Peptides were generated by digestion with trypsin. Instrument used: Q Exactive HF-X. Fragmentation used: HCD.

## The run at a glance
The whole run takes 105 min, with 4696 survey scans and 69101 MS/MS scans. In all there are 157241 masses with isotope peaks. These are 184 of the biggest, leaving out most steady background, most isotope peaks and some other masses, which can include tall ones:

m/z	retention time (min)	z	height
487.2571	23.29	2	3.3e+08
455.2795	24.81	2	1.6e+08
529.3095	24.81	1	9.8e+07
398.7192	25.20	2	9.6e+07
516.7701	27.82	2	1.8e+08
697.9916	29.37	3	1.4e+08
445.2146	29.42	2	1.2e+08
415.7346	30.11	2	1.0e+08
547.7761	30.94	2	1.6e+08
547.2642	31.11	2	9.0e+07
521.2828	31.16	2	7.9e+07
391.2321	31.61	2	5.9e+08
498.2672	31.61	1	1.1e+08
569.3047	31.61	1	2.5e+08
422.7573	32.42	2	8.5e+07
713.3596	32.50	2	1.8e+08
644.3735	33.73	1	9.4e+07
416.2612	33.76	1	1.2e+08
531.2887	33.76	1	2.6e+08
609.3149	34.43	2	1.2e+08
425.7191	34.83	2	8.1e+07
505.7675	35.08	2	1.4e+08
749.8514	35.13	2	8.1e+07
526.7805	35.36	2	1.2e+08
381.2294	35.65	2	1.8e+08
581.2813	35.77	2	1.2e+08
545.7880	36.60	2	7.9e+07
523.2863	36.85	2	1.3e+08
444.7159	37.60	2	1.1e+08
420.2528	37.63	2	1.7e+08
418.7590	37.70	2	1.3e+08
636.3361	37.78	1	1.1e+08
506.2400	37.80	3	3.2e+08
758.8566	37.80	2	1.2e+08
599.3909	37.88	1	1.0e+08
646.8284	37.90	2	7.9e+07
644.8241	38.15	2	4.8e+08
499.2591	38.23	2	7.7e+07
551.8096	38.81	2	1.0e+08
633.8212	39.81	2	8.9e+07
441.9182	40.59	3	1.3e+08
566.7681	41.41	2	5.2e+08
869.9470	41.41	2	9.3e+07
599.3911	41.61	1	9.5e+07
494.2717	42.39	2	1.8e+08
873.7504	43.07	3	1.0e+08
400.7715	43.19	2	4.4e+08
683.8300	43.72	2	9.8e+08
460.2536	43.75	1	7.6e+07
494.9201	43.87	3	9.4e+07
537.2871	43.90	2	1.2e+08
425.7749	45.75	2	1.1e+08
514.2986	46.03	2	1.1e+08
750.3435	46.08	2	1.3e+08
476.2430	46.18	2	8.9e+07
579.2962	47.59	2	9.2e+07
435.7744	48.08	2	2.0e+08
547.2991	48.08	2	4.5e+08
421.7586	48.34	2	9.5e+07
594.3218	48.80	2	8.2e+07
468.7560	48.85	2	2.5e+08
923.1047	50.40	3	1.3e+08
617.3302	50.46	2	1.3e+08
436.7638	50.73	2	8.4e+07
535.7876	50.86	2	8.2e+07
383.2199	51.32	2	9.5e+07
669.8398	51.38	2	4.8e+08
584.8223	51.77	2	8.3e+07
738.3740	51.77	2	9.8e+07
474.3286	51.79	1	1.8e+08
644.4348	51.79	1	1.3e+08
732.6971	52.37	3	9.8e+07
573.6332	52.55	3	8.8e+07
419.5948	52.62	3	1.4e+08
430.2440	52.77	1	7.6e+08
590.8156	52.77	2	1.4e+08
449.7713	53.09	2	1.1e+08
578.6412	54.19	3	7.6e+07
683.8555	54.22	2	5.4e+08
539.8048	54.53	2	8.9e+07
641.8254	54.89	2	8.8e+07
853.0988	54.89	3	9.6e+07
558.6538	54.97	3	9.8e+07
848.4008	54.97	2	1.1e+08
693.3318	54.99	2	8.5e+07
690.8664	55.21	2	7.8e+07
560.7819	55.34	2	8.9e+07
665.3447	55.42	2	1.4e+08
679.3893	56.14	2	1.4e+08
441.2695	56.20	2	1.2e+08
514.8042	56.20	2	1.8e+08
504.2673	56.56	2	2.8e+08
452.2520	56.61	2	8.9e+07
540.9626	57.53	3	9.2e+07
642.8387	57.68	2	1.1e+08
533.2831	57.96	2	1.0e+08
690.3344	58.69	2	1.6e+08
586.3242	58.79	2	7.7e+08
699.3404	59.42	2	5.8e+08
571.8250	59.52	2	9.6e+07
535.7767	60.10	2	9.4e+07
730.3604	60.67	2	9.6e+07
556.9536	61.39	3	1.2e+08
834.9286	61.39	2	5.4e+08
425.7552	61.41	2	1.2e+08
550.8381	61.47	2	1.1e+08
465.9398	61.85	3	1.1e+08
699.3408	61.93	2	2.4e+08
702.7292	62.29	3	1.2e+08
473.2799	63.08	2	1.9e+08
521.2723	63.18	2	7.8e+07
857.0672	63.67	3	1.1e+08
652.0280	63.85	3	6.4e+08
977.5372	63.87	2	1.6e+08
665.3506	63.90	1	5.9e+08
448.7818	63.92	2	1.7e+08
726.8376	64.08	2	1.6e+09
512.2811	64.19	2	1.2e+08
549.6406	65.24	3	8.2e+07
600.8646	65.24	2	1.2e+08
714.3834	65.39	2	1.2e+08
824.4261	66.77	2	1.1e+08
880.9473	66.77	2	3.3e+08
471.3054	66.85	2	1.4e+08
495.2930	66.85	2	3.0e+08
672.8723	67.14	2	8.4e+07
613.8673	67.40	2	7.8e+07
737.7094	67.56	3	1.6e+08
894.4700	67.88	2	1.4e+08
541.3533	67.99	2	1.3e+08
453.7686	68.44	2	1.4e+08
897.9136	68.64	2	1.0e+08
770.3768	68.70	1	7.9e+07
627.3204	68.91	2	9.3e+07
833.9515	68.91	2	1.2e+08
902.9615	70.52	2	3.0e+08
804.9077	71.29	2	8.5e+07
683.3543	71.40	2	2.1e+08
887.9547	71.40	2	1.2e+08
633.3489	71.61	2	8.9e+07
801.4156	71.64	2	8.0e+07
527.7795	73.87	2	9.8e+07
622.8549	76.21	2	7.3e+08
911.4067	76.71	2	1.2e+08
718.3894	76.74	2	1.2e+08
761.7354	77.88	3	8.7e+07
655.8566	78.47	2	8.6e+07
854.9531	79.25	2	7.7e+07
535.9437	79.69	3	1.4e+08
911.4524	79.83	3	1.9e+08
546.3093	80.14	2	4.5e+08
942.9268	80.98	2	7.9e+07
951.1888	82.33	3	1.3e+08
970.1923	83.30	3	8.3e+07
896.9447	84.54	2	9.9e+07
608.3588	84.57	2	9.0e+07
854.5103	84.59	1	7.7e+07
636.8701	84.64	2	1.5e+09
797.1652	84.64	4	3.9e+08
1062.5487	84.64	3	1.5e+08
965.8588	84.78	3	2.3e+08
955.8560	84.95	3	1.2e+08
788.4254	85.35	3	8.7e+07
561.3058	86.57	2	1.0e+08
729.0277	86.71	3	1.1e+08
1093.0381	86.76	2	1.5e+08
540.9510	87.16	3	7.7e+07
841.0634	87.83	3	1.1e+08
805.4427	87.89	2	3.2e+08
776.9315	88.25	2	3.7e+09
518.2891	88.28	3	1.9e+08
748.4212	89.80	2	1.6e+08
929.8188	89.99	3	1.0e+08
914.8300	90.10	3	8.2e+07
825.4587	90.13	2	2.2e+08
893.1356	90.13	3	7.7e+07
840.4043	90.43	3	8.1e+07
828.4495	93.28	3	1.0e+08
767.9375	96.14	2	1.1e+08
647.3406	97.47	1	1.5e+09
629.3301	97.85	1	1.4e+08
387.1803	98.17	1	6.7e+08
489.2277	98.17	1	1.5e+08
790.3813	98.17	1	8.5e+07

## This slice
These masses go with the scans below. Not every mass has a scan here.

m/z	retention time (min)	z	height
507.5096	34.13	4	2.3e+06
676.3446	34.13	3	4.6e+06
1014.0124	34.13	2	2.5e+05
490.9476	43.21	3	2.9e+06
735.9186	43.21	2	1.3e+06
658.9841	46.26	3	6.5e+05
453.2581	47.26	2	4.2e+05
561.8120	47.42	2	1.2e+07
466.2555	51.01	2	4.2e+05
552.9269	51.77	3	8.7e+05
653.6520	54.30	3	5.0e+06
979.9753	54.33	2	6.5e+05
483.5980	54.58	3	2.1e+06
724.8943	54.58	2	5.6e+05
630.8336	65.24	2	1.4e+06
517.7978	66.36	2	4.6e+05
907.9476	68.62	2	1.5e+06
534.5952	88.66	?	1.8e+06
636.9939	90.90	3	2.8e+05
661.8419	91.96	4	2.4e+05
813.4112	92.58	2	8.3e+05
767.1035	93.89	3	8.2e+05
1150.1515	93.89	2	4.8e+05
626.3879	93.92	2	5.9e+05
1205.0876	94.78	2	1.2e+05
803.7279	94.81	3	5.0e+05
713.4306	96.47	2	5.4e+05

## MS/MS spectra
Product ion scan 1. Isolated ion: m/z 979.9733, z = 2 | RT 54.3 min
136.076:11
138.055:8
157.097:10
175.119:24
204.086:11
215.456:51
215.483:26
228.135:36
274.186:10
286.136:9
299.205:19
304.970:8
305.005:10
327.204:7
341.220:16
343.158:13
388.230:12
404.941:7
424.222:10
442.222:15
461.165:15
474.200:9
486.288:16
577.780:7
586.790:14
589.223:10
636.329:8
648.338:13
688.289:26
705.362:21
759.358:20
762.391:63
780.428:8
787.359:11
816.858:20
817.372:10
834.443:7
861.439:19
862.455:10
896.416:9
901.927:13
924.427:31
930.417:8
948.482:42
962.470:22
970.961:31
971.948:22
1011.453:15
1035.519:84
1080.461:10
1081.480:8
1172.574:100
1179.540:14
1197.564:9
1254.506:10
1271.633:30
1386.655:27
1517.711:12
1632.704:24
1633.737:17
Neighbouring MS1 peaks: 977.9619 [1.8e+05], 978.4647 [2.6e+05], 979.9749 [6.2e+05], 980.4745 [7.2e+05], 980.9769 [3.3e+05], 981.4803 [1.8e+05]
Peak annotations: y1 +R = 175.119 | y2 +V = 274.186 | y3 +N = 388.230 | y5 +PY = 648.338 | y6 +G = 705.362 | y7 +G = 762.391 | y9 +SV = 948.482 | y10 +S = 1035.519 | y11 +H = 1172.574 | y11^2+ = 586.790 | y12 +V = 1271.633 | y12^2+ = 636.329 | y13 +D = 1386.655 | y14 +M = 1517.711 | y14^2+ = 759.358 | y17^2+ +AVD = 901.927 | b2 +VG = 157.097 | b3 +A = 228.135 | b4 +V = 327.204 | b5 +D = 442.222 | b7 +MD = 688.289 | b8 +V = 787.359 | b9 +H = 924.427 | b10 +S = 1011.453 | b12 +SV = 1197.564 | y11-H2O^2+ = 577.780 | b5-H2O = 424.222 | b11-H2O = 1080.461 | b12-H2O = 1179.540 | a4 = 299.205 | precursor-H2O^2+ = 970.961 | internal-AVD = 286.136 | internal-GAVD = 343.158 | internal-VDMD = 461.165 | imm(Y) = 136.076
Candidate peptides:
1) VGAVDMDVHSSVGGPYNVR: 0.99

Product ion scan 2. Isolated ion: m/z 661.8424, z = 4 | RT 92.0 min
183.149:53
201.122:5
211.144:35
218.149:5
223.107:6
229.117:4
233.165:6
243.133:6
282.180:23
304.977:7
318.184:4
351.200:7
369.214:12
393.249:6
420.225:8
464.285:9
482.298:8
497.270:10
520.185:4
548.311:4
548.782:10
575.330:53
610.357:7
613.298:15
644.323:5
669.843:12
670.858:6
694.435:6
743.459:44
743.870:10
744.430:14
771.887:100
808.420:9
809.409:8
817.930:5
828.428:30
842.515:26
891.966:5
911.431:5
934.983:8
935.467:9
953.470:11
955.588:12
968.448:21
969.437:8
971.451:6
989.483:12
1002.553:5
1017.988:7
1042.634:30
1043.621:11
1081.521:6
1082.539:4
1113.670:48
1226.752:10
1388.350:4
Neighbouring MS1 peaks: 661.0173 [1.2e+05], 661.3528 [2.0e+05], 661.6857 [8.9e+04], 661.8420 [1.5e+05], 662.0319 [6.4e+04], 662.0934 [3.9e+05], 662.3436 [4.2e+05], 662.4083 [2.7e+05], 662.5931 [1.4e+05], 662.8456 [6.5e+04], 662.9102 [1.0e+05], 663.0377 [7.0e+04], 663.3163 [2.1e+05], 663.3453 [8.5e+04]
Peak annotations: y5 = 575.330 | y9^2+ = 548.782 | y10^2+ +E = 613.298 | y11^2+ +I = 669.843 | y13^2+ +GF = 771.887 | y14^2+ +I = 828.428 | y16^2+ +SY = 953.470 | y17^2+ +E = 1017.988 | b5 = 497.270 | b6 +I = 610.357 | b9 +ESY = 989.483 | b8-H2O = 808.420 | b8-NH3 = 809.409
Candidate peptides:
1) DKGPVIESYIGFIESYRDPFGVR: 0.90

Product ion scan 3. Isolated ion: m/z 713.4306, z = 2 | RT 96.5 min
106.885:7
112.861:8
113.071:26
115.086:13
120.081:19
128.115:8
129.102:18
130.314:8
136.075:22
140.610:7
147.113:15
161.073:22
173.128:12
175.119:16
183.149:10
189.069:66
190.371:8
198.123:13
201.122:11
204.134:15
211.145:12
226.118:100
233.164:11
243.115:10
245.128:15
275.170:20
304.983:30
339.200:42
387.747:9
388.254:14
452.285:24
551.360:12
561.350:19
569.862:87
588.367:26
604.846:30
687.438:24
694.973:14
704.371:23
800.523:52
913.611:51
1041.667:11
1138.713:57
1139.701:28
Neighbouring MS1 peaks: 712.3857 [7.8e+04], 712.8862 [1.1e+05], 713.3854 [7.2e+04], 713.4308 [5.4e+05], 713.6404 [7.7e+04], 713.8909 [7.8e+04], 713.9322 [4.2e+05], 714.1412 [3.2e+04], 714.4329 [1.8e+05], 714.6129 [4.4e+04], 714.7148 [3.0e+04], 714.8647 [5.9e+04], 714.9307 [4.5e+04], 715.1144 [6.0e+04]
Peak annotations: y1 +K = 147.113 | y2 +G = 204.134 | y3 +A = 275.170 | y4 +L = 388.254 | y6 +SI = 588.367 | y7 +V = 687.438 | y8 +L = 800.523 | y9 +I = 913.611 | y10 +Q = 1041.667 | y11 +P = 1138.713 | y11^2+ = 569.862 | b2 +GM = 189.069 | y1-H2O = 129.102 | y11-NH3^2+ = 561.350 | a2 = 161.073 | internal-SI-CO = 173.128 | internal-PQ-CO = 198.123 | internal-SI = 201.122 | internal-PQ = 226.118 | internal-PQI = 339.200 | internal-PQIL = 452.285
Candidate peptides:
1) GMVPQILVSILAGK: 0.99

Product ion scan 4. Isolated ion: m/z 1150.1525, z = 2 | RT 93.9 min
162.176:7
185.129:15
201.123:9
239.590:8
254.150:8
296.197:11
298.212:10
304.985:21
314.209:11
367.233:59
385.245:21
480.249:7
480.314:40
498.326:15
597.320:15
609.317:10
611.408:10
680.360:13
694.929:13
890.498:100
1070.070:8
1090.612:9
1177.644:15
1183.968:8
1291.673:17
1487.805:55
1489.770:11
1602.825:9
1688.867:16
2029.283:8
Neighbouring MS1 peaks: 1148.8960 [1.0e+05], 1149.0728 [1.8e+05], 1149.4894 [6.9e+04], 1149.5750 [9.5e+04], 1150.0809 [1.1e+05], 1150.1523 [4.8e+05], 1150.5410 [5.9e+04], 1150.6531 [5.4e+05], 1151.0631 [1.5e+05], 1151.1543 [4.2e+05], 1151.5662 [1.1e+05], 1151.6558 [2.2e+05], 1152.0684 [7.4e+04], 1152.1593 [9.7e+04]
Peak annotations: y5 = 609.317 | y6 +A = 680.360 | y8 +PI = 890.498 | y10 +TV = 1090.612 | y11 +S = 1177.644 | y12 +N = 1291.673 | y14 +PV = 1487.805 | y16 +SN = 1688.867 | b2 +AI = 185.129 | b3 +I = 298.212 | b4 +S = 385.245 | b5 +I = 498.326 | b6 +I = 611.408 | b4-H2O = 367.233 | b5-H2O = 480.314 | internal-IS = 201.123 | internal-IIS-H2O = 296.197 | internal-IIS = 314.209 | internal-PIASEV = 597.320
Candidate peptides:
1) AIISIISNPVNSTVPIASEVFK: 0.99

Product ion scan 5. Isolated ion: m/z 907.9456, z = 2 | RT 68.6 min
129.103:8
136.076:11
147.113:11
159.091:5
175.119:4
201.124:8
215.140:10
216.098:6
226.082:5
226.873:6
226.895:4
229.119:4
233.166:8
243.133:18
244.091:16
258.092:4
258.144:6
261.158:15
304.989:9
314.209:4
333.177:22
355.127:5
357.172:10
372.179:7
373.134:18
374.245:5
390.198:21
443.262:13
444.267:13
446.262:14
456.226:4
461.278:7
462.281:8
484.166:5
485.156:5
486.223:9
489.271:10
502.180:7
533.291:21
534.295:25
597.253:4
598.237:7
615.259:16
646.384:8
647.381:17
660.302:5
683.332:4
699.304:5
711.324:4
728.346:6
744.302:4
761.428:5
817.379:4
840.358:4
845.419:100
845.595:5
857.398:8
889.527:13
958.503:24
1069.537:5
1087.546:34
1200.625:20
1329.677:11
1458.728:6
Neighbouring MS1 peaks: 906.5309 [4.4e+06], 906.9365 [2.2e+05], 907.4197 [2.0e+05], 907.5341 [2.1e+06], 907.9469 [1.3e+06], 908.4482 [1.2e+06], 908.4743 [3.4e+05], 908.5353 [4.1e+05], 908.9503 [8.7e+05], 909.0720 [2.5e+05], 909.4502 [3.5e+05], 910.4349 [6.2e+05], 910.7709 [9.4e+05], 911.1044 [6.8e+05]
Peak annotations: y1 +K = 147.113 | y3 +GE = 333.177 | y4 +G = 390.198 | y5 +V = 489.271 | y8 +PC[+57.0215]V = 845.419 | y9 +I = 958.503 | y10 +E = 1087.546 | y11 +I = 1200.625 | y12 +E = 1329.677 | y13 +E = 1458.728 | b2 +IE = 243.133 | b3 +N = 357.172 | b4 +E = 486.223 | b5 +E = 615.259 | b6 +I = 728.346 | b7 +E = 857.398 | y1-H2O = 129.103 | y2-H2O = 258.144 | y10-H2O = 1069.537 | b5-H2O = 597.253 | b5-NH3 = 598.237 | b6-NH3 = 711.324 | b7-NH3 = 840.358 | a2 = 215.140 | internal-EN-CO = 216.098 | internal-EN-H2O = 226.082 | internal-EN = 244.091 | internal-PC[+57.0215] = 258.092 | internal-ENE-H2O = 355.127 | internal-EEI = 372.179 | internal-ENE = 373.134 | internal-PC[+57.0215]VV = 456.226 | internal-ENEE = 502.180
Candidate peptides:
1) IENEEIEIPC[+57.0215]VVGGEK: 0.99

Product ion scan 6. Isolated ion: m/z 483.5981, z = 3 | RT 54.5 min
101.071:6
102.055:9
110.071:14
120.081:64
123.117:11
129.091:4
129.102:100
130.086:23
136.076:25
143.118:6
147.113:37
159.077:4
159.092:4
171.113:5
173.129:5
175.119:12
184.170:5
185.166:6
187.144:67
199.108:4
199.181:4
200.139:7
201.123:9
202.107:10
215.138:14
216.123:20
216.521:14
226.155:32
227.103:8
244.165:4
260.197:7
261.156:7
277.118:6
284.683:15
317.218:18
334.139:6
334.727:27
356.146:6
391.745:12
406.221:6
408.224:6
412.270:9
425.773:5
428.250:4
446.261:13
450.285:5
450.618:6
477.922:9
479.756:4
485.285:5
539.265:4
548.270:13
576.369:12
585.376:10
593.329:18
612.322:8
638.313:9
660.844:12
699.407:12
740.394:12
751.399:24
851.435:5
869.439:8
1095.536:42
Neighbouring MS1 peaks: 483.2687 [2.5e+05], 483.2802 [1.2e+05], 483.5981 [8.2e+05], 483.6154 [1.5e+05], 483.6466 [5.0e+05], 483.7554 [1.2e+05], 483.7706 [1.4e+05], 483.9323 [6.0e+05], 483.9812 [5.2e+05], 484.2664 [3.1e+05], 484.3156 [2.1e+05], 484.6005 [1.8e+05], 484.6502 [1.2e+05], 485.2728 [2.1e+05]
Peak annotations: y1 +K = 147.113 | y2 +L = 260.197 | y3 +G = 317.218 | y4 +E = 446.261 | y5 +F = 593.329 | y6 +F = 740.394 | y7 +E = 869.439 | y9 +PE = 1095.536 | y9^2+ = 548.270 | y10^2+ +K = 612.322 | y11^2+ +P = 660.844 | b2 +KP = 226.155 | y1-H2O = 129.102 | y1-NH3 = 130.086 | y4-H2O = 428.250 | y7-H2O = 851.435 | y9-H2O^2+ = 539.265 | precursor-NH3^3+ = 477.922 | internal-FEG = 334.139 | internal-PEE = 356.146 | imm(E) = 102.055 | imm(F) = 120.081
Candidate peptides:
1) KPKPEEFFEGLK: 0.99

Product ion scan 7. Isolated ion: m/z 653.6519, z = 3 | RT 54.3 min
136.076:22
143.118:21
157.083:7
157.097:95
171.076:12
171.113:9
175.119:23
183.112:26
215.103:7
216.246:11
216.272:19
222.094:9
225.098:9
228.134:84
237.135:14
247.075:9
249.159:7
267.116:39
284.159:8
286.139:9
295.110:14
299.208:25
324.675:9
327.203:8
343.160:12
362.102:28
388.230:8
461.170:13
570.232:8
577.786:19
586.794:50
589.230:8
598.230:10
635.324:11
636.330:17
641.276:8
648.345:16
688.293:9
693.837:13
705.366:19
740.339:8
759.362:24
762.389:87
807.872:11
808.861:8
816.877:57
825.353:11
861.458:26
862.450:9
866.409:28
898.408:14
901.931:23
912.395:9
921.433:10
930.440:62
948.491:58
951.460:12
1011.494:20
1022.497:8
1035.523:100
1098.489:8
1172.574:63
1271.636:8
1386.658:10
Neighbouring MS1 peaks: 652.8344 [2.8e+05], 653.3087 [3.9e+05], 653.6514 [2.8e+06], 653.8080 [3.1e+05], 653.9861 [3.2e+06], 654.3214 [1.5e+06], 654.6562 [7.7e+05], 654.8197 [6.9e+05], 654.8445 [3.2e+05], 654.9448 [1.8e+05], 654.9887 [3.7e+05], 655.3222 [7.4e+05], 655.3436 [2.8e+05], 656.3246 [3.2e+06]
The same neutral mass as scan 1, in a different charge state and at about the same time. Recurring here: scan 1's y9, y10, y11, y11^2+, y12, y12^2+, y14^2+ and y17^2+.
Peak annotations: y1 +R = 175.119 | y3 +NV = 388.230 | y5 +PY = 648.345 | y5^2+ = 324.675 | y6 +G = 705.366 | y7 +G = 762.389 | y8 +V = 861.458 | y9 +S = 948.491 | y10 +S = 1035.523 | y11 +H = 1172.574 | y11^2+ = 586.794 | y12 +V = 1271.636 | y12^2+ = 636.330 | y13^2+ +D = 693.837 | y14^2+ +M = 759.362 | y15^2+ +D = 816.877 | y16^2+ +V = 866.409 | y17^2+ +A = 901.931 | y18^2+ +G = 930.440 | b2 +VG = 157.097 | b3 +A = 228.134 | b4 +V = 327.203 | b7 +DMD = 688.293 | b11 = 1098.489 | y11-H2O^2+ = 577.786 | y15-H2O^2+ = 807.872 | y18-H2O^2+ = 921.433 | a4 = 299.208 | internal-AV-CO = 143.118 | internal-AV = 171.113 | internal-VD = 215.103 | internal-HS = 225.098 | internal-VH = 237.135 | internal-DM = 247.075 | internal-AVD = 286.139 | internal-GAVD = 343.160 | internal-DMD = 362.102 | internal-VDMD = 461.170 | imm(Y) = 136.076
Candidate peptides:
1) VGAVDMDVHSSVGGPYNVR: 0.99

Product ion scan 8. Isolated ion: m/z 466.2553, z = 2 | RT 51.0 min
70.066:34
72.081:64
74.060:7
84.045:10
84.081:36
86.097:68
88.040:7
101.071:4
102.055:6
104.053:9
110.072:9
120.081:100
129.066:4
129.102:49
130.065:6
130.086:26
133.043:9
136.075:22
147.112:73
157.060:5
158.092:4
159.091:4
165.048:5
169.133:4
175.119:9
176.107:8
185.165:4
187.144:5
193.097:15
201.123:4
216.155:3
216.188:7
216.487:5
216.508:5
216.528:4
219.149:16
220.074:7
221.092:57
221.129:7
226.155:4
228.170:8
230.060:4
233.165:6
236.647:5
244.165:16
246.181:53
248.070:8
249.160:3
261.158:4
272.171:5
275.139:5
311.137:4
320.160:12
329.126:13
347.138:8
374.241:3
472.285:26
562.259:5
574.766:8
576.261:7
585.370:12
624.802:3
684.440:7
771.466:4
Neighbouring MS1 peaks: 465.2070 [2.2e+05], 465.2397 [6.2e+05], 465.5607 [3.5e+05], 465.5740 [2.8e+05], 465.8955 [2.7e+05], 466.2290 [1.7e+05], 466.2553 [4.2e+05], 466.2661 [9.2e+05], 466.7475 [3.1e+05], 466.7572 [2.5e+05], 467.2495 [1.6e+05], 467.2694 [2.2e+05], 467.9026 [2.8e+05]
Peak annotations: no assignments
Candidate peptides: unassigned

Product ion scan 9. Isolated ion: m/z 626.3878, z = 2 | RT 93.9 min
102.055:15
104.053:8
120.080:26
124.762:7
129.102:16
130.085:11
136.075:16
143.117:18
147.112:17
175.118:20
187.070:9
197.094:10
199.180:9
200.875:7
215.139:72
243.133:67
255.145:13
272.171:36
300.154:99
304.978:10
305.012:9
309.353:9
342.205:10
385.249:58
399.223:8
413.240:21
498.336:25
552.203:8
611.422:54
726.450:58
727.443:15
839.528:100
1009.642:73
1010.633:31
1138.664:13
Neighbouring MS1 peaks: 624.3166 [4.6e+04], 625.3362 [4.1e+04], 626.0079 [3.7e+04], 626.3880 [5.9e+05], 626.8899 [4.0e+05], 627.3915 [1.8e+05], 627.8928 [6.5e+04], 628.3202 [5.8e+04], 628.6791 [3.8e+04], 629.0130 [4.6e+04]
Peak annotations: no assignments
Candidate peptides: no confident match

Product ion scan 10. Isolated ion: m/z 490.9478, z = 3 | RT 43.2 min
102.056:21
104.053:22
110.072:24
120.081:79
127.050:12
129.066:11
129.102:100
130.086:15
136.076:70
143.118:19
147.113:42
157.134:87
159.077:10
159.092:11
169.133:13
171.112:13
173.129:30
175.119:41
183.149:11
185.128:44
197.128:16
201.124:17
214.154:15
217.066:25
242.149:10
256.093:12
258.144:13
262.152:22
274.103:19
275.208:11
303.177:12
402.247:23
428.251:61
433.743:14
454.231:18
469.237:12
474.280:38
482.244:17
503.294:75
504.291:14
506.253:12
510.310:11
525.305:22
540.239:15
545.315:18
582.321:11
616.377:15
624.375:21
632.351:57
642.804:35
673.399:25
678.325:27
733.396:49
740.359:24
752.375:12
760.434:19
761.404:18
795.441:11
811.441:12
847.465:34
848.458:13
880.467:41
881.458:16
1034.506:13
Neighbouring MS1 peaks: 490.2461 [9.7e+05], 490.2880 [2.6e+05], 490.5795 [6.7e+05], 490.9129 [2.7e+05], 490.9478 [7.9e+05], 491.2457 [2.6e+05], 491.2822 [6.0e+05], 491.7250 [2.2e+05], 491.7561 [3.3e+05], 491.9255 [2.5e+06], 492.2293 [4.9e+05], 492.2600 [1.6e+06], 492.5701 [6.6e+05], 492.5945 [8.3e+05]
Peak annotations: y1 +R = 175.119 | y2 +Q = 303.177 | y3 +V = 402.247 | y4 +T = 503.294 | y5 +I = 616.377 | y6 +G = 673.399 | y7 +S = 760.434 | y8 +S = 847.465 | b2 +KE = 258.144 | b4 +AV = 428.251 | b5 +P = 525.305 | b6 +V = 624.375 | imm(E) = 102.056
Candidate peptides:
1) KEAVPVSSGITVQR: 0.99

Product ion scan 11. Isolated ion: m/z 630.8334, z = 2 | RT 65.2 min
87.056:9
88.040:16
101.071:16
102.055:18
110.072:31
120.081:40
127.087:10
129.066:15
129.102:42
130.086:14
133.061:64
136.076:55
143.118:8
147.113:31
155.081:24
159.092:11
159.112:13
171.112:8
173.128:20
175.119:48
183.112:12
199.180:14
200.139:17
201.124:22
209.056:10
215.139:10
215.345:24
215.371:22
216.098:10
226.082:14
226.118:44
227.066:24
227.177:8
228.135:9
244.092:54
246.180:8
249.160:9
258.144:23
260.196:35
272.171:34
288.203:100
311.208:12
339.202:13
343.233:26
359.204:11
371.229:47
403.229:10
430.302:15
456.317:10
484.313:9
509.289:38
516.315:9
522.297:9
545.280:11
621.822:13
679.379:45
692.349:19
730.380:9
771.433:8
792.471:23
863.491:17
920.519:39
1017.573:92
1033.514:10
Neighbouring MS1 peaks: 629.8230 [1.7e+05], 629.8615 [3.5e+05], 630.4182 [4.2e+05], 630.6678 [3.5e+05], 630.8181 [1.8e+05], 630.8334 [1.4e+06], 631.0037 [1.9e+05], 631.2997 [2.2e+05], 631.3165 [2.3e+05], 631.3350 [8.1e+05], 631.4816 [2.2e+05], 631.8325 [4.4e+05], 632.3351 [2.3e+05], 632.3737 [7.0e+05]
Peak annotations: y1 +R = 175.119 | y2 +I = 288.203 | y3 +D = 403.229 | y4 +I = 516.315 | y5 +Y = 679.379 | y7 +AI = 863.491 | y8 +G = 920.519 | y9 +P = 1017.573 | y9^2+ = 509.289 | b2 +DQ = 244.092 | b2-H2O = 226.082 | b2-NH3 = 227.066 | a1 = 88.040 | a2 = 216.098 | precursor-H2O^2+ = 621.822 | internal-PG-CO = 127.087 | internal-GA = 129.066 | internal-PG = 155.081 | internal-QP = 226.118 | internal-PGAI = 339.202 | imm(Q) = 101.071 | imm(Y) = 136.076
Candidate peptides:
1) DQPGAIYIDIR: 0.99

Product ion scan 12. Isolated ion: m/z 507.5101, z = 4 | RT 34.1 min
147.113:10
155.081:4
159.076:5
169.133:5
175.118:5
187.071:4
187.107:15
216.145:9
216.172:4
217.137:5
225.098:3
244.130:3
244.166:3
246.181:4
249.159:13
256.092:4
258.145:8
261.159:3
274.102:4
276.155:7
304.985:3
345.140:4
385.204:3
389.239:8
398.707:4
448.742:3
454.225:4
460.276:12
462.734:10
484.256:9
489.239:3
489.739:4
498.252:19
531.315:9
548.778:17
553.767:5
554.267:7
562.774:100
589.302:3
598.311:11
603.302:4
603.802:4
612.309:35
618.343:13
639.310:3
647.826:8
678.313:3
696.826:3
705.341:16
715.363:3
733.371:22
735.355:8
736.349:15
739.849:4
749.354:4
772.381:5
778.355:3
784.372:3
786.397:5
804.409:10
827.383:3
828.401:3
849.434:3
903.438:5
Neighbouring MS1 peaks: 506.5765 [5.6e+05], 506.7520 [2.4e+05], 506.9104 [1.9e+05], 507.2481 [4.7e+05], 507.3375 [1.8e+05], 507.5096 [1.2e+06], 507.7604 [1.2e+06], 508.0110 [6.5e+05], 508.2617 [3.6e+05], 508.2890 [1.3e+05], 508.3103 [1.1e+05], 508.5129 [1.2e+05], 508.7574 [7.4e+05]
Peak annotations: y1 +K = 147.113 | y2 +E = 276.155 | y3 +L = 389.239 | y4 +A = 460.276 | y5 +A = 531.315 | y6 +S = 618.343 | y7 +D = 733.371 | y8 +A = 804.409 | b6^2+ = 398.707 | b7^2+ +Q = 462.734 | b8^2+ +A = 498.252 | b9^2+ +E = 562.774 | b10^2+ +V = 612.309 | b11^2+ +A = 647.826 | b12^2+ +D = 705.341 | b14^2+ +SA = 784.372 | y2-H2O = 258.145 | y7-H2O = 715.363 | y8-H2O = 786.397 | y14-H2O^2+ = 736.349 | b7-NH3^2+ = 454.225 | b8-NH3^2+ = 489.739 | b9-H2O^2+ = 553.767 | b9-NH3^2+ = 554.267 | b10-H2O^2+ = 603.302 | b11-NH3^2+ = 639.310 | b12-NH3^2+ = 696.826 | b13-H2O^2+ = 739.849 | internal-SA = 159.076 | internal-AD = 187.071 | internal-ADS-H2O = 256.092 | internal-ADS = 274.102 | internal-ADSA = 345.140 | b10-H2O^2+ isotope = 603.802
Candidate peptides:
1) QRPREEQAEVADSAALEK: 0.98

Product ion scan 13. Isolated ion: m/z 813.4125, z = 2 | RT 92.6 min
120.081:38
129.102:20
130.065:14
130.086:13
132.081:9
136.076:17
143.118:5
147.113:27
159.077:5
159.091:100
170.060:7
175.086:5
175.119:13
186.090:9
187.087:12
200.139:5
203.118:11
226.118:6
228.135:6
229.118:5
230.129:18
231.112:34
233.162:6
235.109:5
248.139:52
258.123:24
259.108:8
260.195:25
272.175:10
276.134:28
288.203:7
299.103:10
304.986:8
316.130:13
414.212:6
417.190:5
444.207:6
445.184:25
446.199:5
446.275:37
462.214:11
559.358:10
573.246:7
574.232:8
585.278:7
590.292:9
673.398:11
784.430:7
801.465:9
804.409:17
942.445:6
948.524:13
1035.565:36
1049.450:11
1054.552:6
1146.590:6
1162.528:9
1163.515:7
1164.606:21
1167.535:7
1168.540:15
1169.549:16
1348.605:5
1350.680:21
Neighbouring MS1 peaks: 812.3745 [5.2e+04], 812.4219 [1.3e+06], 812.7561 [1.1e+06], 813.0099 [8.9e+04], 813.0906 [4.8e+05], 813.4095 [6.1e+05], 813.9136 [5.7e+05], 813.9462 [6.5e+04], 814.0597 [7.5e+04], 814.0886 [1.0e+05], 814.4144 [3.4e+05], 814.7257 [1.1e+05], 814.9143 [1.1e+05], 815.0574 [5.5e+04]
Peak annotations: y1 +K = 147.113 | y2 +L = 260.195 | y3 +W = 446.275 | y4 +I = 559.358 | y5 +N = 673.398 | y6 +Q = 801.465 | y7 +F = 948.524 | y8 +S = 1035.565 | y9 +E = 1164.606 | y10 +W = 1350.680 | b2 +QF = 276.134 | b3 +W = 462.214 | y1-H2O = 129.102 | y1-NH3 = 130.086 | y6-NH3 = 784.430 | y9-H2O = 1146.590 | b2-H2O = 258.123 | b2-NH3 = 259.108 | b3-H2O = 444.207 | b3-NH3 = 445.184 | b4-H2O = 573.246 | b4-NH3 = 574.232 | b8-H2O = 1049.450 | b9-H2O = 1162.528 | b9-NH3 = 1163.515 | b10-H2O = 1348.605 | a2 = 248.139 | precursor-H2O^2+ = 804.409 | internal-NI-CO = 200.139 | internal-NI = 228.135 | internal-SF = 235.109 | internal-WE = 316.130 | internal-NIW = 414.212 | imm(F) = 120.081 | imm(W) = 159.091
Candidate peptides:
1) QFWESFQNIWLK: 0.99

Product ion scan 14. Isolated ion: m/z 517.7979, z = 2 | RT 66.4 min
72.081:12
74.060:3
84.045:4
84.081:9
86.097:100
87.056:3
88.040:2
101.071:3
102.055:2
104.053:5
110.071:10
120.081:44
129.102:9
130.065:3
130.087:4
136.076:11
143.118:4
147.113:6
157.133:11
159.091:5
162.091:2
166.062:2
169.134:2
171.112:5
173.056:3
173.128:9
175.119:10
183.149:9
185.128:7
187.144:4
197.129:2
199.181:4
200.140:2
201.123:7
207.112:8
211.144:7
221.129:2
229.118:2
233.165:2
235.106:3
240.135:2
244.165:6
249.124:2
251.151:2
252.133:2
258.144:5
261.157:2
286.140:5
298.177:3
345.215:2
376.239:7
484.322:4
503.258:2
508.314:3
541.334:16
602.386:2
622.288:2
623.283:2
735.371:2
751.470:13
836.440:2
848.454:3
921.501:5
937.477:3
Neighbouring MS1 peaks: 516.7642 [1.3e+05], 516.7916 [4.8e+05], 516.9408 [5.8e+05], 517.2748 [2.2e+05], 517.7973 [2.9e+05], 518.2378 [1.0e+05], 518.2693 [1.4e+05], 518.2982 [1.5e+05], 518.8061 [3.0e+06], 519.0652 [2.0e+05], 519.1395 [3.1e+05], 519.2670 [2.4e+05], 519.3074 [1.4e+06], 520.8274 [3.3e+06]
Peak annotations: y1 +K = 147.113 | y6 = 602.386 | y9 +GDF = 921.501 | b2 +IG = 171.112 | b3 +D = 286.140 | y1-H2O = 129.102 | y1-NH3 = 130.087 | a2 = 143.118 | a3 = 258.144 | internal-LA-CO = 157.133 | internal-GD = 173.056 | internal-LA = 185.128 | imm(T) = 74.060 | imm(K-NH3) = 84.081 | imm(L/I) = 86.097 | imm(D) = 88.040 | imm(F) = 120.081
Candidate peptides:
1) IGDFGLATIK: 0.95

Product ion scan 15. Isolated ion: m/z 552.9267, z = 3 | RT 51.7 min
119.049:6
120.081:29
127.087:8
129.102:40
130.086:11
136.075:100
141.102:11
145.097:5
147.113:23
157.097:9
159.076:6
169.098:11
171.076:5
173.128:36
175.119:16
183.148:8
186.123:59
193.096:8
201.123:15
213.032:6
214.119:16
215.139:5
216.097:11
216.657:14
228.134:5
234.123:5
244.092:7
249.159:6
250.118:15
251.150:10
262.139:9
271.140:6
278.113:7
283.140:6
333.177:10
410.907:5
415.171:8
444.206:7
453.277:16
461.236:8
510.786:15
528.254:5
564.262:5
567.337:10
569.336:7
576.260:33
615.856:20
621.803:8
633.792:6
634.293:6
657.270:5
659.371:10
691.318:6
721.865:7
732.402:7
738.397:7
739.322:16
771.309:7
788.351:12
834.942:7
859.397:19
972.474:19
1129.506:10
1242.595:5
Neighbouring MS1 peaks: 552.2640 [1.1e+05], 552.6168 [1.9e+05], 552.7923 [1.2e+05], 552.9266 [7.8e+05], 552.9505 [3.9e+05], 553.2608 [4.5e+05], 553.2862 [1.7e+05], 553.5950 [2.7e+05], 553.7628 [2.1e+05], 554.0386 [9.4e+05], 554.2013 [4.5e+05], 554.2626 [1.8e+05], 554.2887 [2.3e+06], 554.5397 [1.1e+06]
Peak annotations: y1 +K = 147.113 | y2 +D = 262.139 | y3 +A = 333.177 | y4 +Q = 461.236 | y5 +D = 576.260 | y6 +Y = 739.322 | y9 +YNL = 1129.506 | y10^2+ +H = 633.792 | b2 +NY = 278.113 | b4 +LH = 528.254 | b5 +Y = 691.318 | y1-H2O = 129.102 | y1-NH3 = 130.086 | y4-NH3 = 444.206 | a2 = 250.118 | internal-HYN = 415.171 | imm(Y) = 136.075 | y10^2+ isotope = 634.293
Candidate peptides:
1) NYLHYNLYDQADK: 0.99
Probably mixed in: NVSLGNVLASHSSNEK (3+), giving b2 = 214.119 | y5 = 564.262 | y7 = 788.351 | y9 = 972.474 | y12 = 1242.595

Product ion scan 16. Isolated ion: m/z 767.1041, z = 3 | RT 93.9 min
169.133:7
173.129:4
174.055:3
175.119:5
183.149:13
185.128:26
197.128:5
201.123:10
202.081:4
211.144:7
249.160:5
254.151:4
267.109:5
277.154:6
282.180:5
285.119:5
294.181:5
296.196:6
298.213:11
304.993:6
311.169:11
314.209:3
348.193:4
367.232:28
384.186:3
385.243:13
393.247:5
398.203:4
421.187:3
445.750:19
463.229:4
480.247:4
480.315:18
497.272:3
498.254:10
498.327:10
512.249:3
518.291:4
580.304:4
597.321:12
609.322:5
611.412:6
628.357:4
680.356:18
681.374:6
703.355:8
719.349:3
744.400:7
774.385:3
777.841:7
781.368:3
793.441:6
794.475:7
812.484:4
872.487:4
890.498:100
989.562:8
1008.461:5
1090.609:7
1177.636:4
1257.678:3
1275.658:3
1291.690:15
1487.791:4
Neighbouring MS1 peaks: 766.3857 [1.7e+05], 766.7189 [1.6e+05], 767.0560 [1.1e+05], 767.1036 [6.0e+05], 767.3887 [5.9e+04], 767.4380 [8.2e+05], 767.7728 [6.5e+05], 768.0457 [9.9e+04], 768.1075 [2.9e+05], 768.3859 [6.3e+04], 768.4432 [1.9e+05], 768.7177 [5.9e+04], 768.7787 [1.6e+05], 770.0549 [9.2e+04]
Same neutral mass as scan 4, in a different charge state and at about the same time. Shared peaks include that scan's b6, y5, y6, y8, y10, y11, y12 and y14.
Peak annotations: y2 +FK = 294.181 | y3 +V = 393.247 | y3^2+ = 197.128 | y5 +SE = 609.322 | y6 +A = 680.356 | y7 +I = 793.441 | y8 +P = 890.498 | y8^2+ = 445.750 | y9 +V = 989.562 | y10 +T = 1090.609 | y11 +S = 1177.636 | y12 +N = 1291.690 | y14 +PV = 1487.791 | y14^2+ = 744.400 | b2 +AI = 185.128 | b3 +I = 298.213 | b4 +S = 385.243 | b5 +I = 498.327 | b6 +I = 611.412 | b8 +SN = 812.484 | y2-NH3 = 277.154 | y8-H2O = 872.487 | b4-H2O = 367.232 | b5-H2O = 480.315 | b8-H2O = 794.475 | internal-IS-CO = 173.129 | internal-PI-CO = 183.149 | internal-IS = 201.123 | internal-SN = 202.081 | internal-PI = 211.144 | internal-PIA = 282.180 | internal-IIS-H2O = 296.196 | internal-NPV = 311.169 | internal-IIS = 314.209 | internal-SNPV = 398.203 | internal-PIASE = 498.254 | internal-PIASEV = 597.321
Candidate peptides:
1) AIISIISNPVNSTVPIASEVFK: 0.99

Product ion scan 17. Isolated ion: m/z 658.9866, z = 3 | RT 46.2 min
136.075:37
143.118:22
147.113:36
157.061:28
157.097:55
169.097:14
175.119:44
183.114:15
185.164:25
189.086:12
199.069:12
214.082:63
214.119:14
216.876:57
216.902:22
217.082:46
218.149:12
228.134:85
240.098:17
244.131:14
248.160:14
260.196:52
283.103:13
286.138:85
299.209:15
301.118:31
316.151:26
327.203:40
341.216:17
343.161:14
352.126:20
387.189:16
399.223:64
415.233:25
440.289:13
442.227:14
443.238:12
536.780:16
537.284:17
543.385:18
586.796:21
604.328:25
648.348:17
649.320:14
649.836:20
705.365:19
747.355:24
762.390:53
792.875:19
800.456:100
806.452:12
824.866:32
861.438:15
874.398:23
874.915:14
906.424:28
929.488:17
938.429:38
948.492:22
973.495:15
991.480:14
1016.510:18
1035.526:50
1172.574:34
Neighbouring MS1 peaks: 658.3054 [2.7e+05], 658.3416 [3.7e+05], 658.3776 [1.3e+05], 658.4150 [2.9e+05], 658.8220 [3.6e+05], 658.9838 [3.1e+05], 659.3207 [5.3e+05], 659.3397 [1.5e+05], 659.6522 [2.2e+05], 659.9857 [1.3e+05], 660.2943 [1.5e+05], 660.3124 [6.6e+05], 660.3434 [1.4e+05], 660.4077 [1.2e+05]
Relative to scan 7, this peptide measures about 16.00 Da heavier. Recurring here: that scan's y1, y5, y6, y7, y9, y10, y11 and y11^2+. Shifted by that mass, divided by the ion's charge: that scan's y15^2+ to 824.866, y16^2+ to 874.398, y18^2+ to 938.429.
Peak annotations: y1 +R = 175.119 | y5 = 648.348 | y6 +G = 705.365 | y7 +G = 762.390 | y9 +SV = 948.492 | y10 +S = 1035.526 | y11 +H = 1172.574 | y11^2+ = 586.796 | y15^2+ = 824.866 | y16^2+ +V = 874.398 | y18^2+ +GA = 938.429 | b2 +VG = 157.097 | b3 +A = 228.134 | b4 +V = 327.203 | b5 +D = 442.227 | y15-CH4SO^2+ = 792.875 | a4 = 299.209 | internal-VGG = 214.119 | internal-SVG = 244.131 | internal-AVD = 286.138 | internal-GAVD = 343.161 | imm(Y) = 136.075
Candidate peptides:
1) VGAVDM[+15.9949]DVHSSVGGPYNVR: 0.99

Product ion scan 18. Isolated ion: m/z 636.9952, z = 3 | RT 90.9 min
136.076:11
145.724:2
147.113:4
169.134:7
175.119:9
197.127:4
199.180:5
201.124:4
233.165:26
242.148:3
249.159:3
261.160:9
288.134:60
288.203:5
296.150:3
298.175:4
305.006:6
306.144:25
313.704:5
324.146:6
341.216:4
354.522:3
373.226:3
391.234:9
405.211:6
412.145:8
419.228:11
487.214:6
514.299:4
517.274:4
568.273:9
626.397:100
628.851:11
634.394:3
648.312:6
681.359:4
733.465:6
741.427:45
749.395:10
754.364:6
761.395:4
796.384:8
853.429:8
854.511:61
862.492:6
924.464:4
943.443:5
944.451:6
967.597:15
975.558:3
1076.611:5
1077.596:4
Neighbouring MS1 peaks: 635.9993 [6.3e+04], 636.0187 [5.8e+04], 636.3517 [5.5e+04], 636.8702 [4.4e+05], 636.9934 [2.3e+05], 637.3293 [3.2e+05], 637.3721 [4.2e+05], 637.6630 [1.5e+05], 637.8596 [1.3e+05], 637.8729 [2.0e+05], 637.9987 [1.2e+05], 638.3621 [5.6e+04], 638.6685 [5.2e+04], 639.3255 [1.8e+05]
Peak annotations: y1 +K = 147.113 | y2 +N = 261.160 | y4 +GS = 405.211 | y5 +Y = 568.273 | y6 +L = 681.359 | y7 +D = 796.384 | y8 +F = 943.443 | b2 +WH = 324.146 | b3 +Y = 487.214 | b6 +PIG = 754.364 | b7 +V = 853.429 | a2 = 296.150 | imm(Y) = 136.076
Candidate peptides:
1) WHYPIGVLFDLYGSNK: 0.90

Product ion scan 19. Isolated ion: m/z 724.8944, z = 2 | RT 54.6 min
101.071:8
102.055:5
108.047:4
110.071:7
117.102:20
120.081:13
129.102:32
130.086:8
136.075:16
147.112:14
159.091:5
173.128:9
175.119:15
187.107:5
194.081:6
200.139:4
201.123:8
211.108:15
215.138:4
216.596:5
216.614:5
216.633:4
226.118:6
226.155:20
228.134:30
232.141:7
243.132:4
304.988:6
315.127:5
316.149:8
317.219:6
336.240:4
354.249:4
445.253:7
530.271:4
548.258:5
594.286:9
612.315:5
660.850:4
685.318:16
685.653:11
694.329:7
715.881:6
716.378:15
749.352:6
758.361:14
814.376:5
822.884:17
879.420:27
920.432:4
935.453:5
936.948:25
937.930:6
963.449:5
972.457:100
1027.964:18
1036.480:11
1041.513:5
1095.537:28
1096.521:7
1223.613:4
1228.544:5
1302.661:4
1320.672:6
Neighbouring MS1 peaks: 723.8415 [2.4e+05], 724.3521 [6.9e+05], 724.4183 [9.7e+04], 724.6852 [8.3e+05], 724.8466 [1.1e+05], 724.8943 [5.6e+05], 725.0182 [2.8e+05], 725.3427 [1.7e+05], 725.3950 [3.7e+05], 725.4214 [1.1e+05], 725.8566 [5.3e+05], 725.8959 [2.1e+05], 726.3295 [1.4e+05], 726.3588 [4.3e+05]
Same neutral mass as scan 6, in a different charge state and at about the same time. Shared peaks include that scan's b2, y1, y3, y9, y10^2+ and y11^2+.
Peak annotations: y1 +K = 147.112 | y3 +GL = 317.219 | y9 = 1095.537 | y10 +K = 1223.613 | y10^2+ = 612.315 | y11 +P = 1320.672 | y11^2+ = 660.850 | b2 +KP = 226.155 | b3 +K = 354.249 | b11 = 1302.661 | y1-H2O = 129.102 | y1-NH3 = 130.086 | b3-H2O = 336.240 | precursor-H2O^2+ = 715.881 | precursor-NH3^2+ = 716.378 | imm(E) = 102.055 | imm(F) = 120.081
Candidate peptides:
1) KPKPEEFFEGLK: 0.90

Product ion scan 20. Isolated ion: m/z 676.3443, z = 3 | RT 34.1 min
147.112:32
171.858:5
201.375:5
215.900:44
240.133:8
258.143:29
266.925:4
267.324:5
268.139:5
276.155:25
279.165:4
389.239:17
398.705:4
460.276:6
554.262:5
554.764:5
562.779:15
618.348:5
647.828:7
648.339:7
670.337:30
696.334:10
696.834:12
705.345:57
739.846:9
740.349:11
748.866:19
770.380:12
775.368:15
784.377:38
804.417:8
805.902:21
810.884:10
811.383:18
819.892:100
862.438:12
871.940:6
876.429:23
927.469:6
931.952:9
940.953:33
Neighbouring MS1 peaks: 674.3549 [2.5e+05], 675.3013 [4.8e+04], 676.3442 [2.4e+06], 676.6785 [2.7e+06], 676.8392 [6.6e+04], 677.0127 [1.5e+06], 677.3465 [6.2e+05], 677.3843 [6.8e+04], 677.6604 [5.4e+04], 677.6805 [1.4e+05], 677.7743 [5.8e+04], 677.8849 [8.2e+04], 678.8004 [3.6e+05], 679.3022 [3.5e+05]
Same neutral mass as scan 12, at another charge and at about the same time. Recurring here: that scan's b12^2+, b14^2+, y1, y2, y3, y4, y6 and y8.
Peak annotations: y1 +K = 147.112 | y2 +E = 276.155 | y3 +L = 389.239 | y4 +A = 460.276 | y6 +SA = 618.348 | y8 +AD = 804.417 | y16^2+ = 871.940 | b6^2+ = 398.705 | b9^2+ +QAE = 562.779 | b11^2+ +VA = 647.828 | b12^2+ +D = 705.345 | b13^2+ +S = 748.866 | b14^2+ +A = 784.377 | b15^2+ +A = 819.892 | b16^2+ +L = 876.429 | b17^2+ +E = 940.953 | y2-H2O = 258.143 | b2-NH3 = 268.139 | b9-NH3^2+ = 554.262 | b12-H2O^2+ = 696.334 | b12-NH3^2+ = 696.834 | b13-H2O^2+ = 739.846 | b13-NH3^2+ = 740.349 | b14-H2O^2+ = 775.368 | b15-H2O^2+ = 810.884 | b15-NH3^2+ = 811.383 | b17-H2O^2+ = 931.952 | precursor-H2O^3+ = 670.337 | b9-NH3^2+ isotope = 554.764
Candidate peptides:
1) QRPREEQAEVADSAALEK: 0.99

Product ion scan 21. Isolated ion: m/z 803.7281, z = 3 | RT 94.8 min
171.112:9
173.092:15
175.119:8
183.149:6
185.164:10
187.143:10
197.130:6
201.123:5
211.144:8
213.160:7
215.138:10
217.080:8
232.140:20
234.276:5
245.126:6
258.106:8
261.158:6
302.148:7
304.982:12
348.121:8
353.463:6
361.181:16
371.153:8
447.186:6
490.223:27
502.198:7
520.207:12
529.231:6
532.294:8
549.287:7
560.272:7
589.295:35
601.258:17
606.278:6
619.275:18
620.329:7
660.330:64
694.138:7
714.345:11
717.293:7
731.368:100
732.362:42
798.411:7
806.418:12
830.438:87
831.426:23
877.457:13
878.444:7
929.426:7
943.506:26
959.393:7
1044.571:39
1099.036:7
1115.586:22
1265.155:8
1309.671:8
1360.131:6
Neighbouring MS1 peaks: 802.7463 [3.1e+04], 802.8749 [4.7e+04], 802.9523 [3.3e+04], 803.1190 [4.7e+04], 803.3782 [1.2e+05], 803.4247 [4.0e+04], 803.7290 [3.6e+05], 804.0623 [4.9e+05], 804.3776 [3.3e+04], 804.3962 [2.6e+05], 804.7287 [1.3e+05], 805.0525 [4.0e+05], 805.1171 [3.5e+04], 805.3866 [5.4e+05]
Peak annotations: y1 +R = 175.119 | y2 +G = 232.140 | y3 +E = 361.181 | y4 +E = 490.223 | y5 +V = 589.295 | y6 +A = 660.330 | y7 +A = 731.368 | y8 +V = 830.438 | y9 +I = 943.506 | y10 +T = 1044.571 | y11 +A = 1115.586 | b2 +TA = 173.092 | b5 +SEM = 520.207 | b6 +V = 619.275 | b7 +L = 732.362 | b4-H2O = 371.153 | b5-H2O = 502.198 | b6-H2O = 601.258 | b7-H2O = 714.345 | internal-VA = 171.112 | internal-VL-CO = 185.164 | internal-TI-CO = 187.143 | internal-TI-H2O = 197.130 | internal-VL = 213.160 | internal-TI = 215.138 | internal-SE = 217.080 | internal-SEM = 348.121
Candidate peptides:
1) TASEMVLADDNFATIVAAVEEGR: 0.99

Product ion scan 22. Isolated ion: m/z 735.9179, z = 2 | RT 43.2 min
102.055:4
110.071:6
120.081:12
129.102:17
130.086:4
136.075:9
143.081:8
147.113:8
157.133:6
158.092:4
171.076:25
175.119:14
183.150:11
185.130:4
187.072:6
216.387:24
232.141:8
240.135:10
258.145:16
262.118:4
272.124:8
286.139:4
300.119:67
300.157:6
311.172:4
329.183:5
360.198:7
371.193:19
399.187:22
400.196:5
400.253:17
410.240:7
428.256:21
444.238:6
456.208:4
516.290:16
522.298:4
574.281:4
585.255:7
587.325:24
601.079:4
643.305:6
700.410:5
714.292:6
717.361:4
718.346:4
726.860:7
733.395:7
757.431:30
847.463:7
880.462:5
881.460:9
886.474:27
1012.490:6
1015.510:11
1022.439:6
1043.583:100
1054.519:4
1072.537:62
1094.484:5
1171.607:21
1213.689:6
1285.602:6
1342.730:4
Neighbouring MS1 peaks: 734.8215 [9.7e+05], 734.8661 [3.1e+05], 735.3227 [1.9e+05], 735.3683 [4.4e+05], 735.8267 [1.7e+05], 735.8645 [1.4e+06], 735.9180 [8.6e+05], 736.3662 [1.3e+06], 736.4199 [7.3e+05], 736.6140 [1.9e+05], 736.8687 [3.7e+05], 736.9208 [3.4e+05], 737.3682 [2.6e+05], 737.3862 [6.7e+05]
Same neutral mass as scan 10, in a different charge state and at about the same time. Recurring here: that scan's b2, b4, y1 and y8.
Peak annotations: y1 +R = 175.119 | y8 = 847.463 | y10 +PV = 1043.583 | y10^2+ = 522.298 | y12 +AV = 1213.689 | y13 +E = 1342.730 | b2 +KE = 258.145 | b3 +A = 329.183 | b4 +V = 428.256 | y1-NH3 = 158.092 | b2-H2O = 240.135 | b3-H2O = 311.172 | b4-H2O = 410.240 | a4 = 400.253 | internal-EAV = 300.157 | internal-PVSS = 371.193 | imm(E) = 102.055
Candidate peptides:
1) KEAVPVSSGITVQR: 0.90

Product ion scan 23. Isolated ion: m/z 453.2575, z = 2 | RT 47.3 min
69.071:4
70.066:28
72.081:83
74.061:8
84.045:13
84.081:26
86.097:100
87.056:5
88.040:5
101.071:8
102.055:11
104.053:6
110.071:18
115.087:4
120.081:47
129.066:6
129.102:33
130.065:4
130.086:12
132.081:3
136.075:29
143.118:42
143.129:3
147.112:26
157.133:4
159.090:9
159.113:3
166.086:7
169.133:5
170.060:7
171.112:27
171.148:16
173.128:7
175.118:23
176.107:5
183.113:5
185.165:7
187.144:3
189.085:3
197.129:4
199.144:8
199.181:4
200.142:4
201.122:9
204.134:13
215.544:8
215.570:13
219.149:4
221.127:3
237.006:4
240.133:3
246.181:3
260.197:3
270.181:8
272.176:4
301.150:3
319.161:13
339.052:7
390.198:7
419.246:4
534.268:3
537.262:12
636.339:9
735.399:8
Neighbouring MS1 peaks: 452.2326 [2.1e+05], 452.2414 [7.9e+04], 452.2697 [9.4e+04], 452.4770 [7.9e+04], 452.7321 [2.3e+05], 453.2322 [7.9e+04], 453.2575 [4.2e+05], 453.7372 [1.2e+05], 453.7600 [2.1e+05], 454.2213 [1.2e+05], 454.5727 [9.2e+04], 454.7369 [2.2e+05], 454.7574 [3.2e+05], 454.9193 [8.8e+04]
Peak annotations: y1 +K = 147.112 | y2 +G = 204.134 | y3 +N[+0.9840] = 319.161 | y4 +A = 390.198 | y5 +F = 537.262 | y6 +V = 636.339 | y7 +V = 735.399 | b2 +AV = 171.112 | b3 +V = 270.181 | y1-H2O = 129.102 | y1-NH3 = 130.086 | y3-H2O = 301.150 | a2 = 143.118 | imm(V) = 72.081 | imm(K-NH3) = 84.081 | imm(F) = 120.081
Candidate peptides:
1) AVVVFAN[+0.9840]GK: 0.99

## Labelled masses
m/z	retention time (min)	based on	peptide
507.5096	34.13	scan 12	QRPREEQAEVADSAALEK
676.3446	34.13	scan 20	QRPREEQAEVADSAALEK
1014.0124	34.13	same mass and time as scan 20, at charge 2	QRPREEQAEVADSAALEK
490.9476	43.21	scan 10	KEAVPVSSGITVQR
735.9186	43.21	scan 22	KEAVPVSSGITVQR
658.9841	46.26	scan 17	VGAVDM[+15.9949]DVHSSVGGPYNVR
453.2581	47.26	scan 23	AVVVFAN[+0.9840]GK
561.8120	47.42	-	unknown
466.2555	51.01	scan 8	unknown
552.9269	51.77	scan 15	NYLHYNLYDQADK
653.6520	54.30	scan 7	VGAVDMDVHSSVGGPYNVR
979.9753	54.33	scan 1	VGAVDMDVHSSVGGPYNVR
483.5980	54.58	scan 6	KPKPEEFFEGLK
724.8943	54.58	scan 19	KPKPEEFFEGLK
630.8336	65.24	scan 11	DQPGAIYIDIR
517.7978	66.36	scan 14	IGDFGLATIK
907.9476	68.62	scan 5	IENEEIEIPC[+57.0215]VVGGEK
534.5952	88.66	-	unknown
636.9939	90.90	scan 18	WHYPIGVLFDLYGSNK
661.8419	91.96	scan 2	DKGPVIESYIGFIESYRDPFGVR
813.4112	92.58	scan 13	QFWESFQNIWLK
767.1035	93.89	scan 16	AIISIISNPVNSTVPIASEVFK
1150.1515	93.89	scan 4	AIISIISNPVNSTVPIASEVFK
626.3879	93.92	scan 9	unknown
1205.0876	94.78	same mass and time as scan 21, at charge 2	TASEMVLADDNFATIVAAVEEGR
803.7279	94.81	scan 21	TASEMVLADDNFATIVAAVEEGR
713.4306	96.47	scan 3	GMVPQILVSILAGK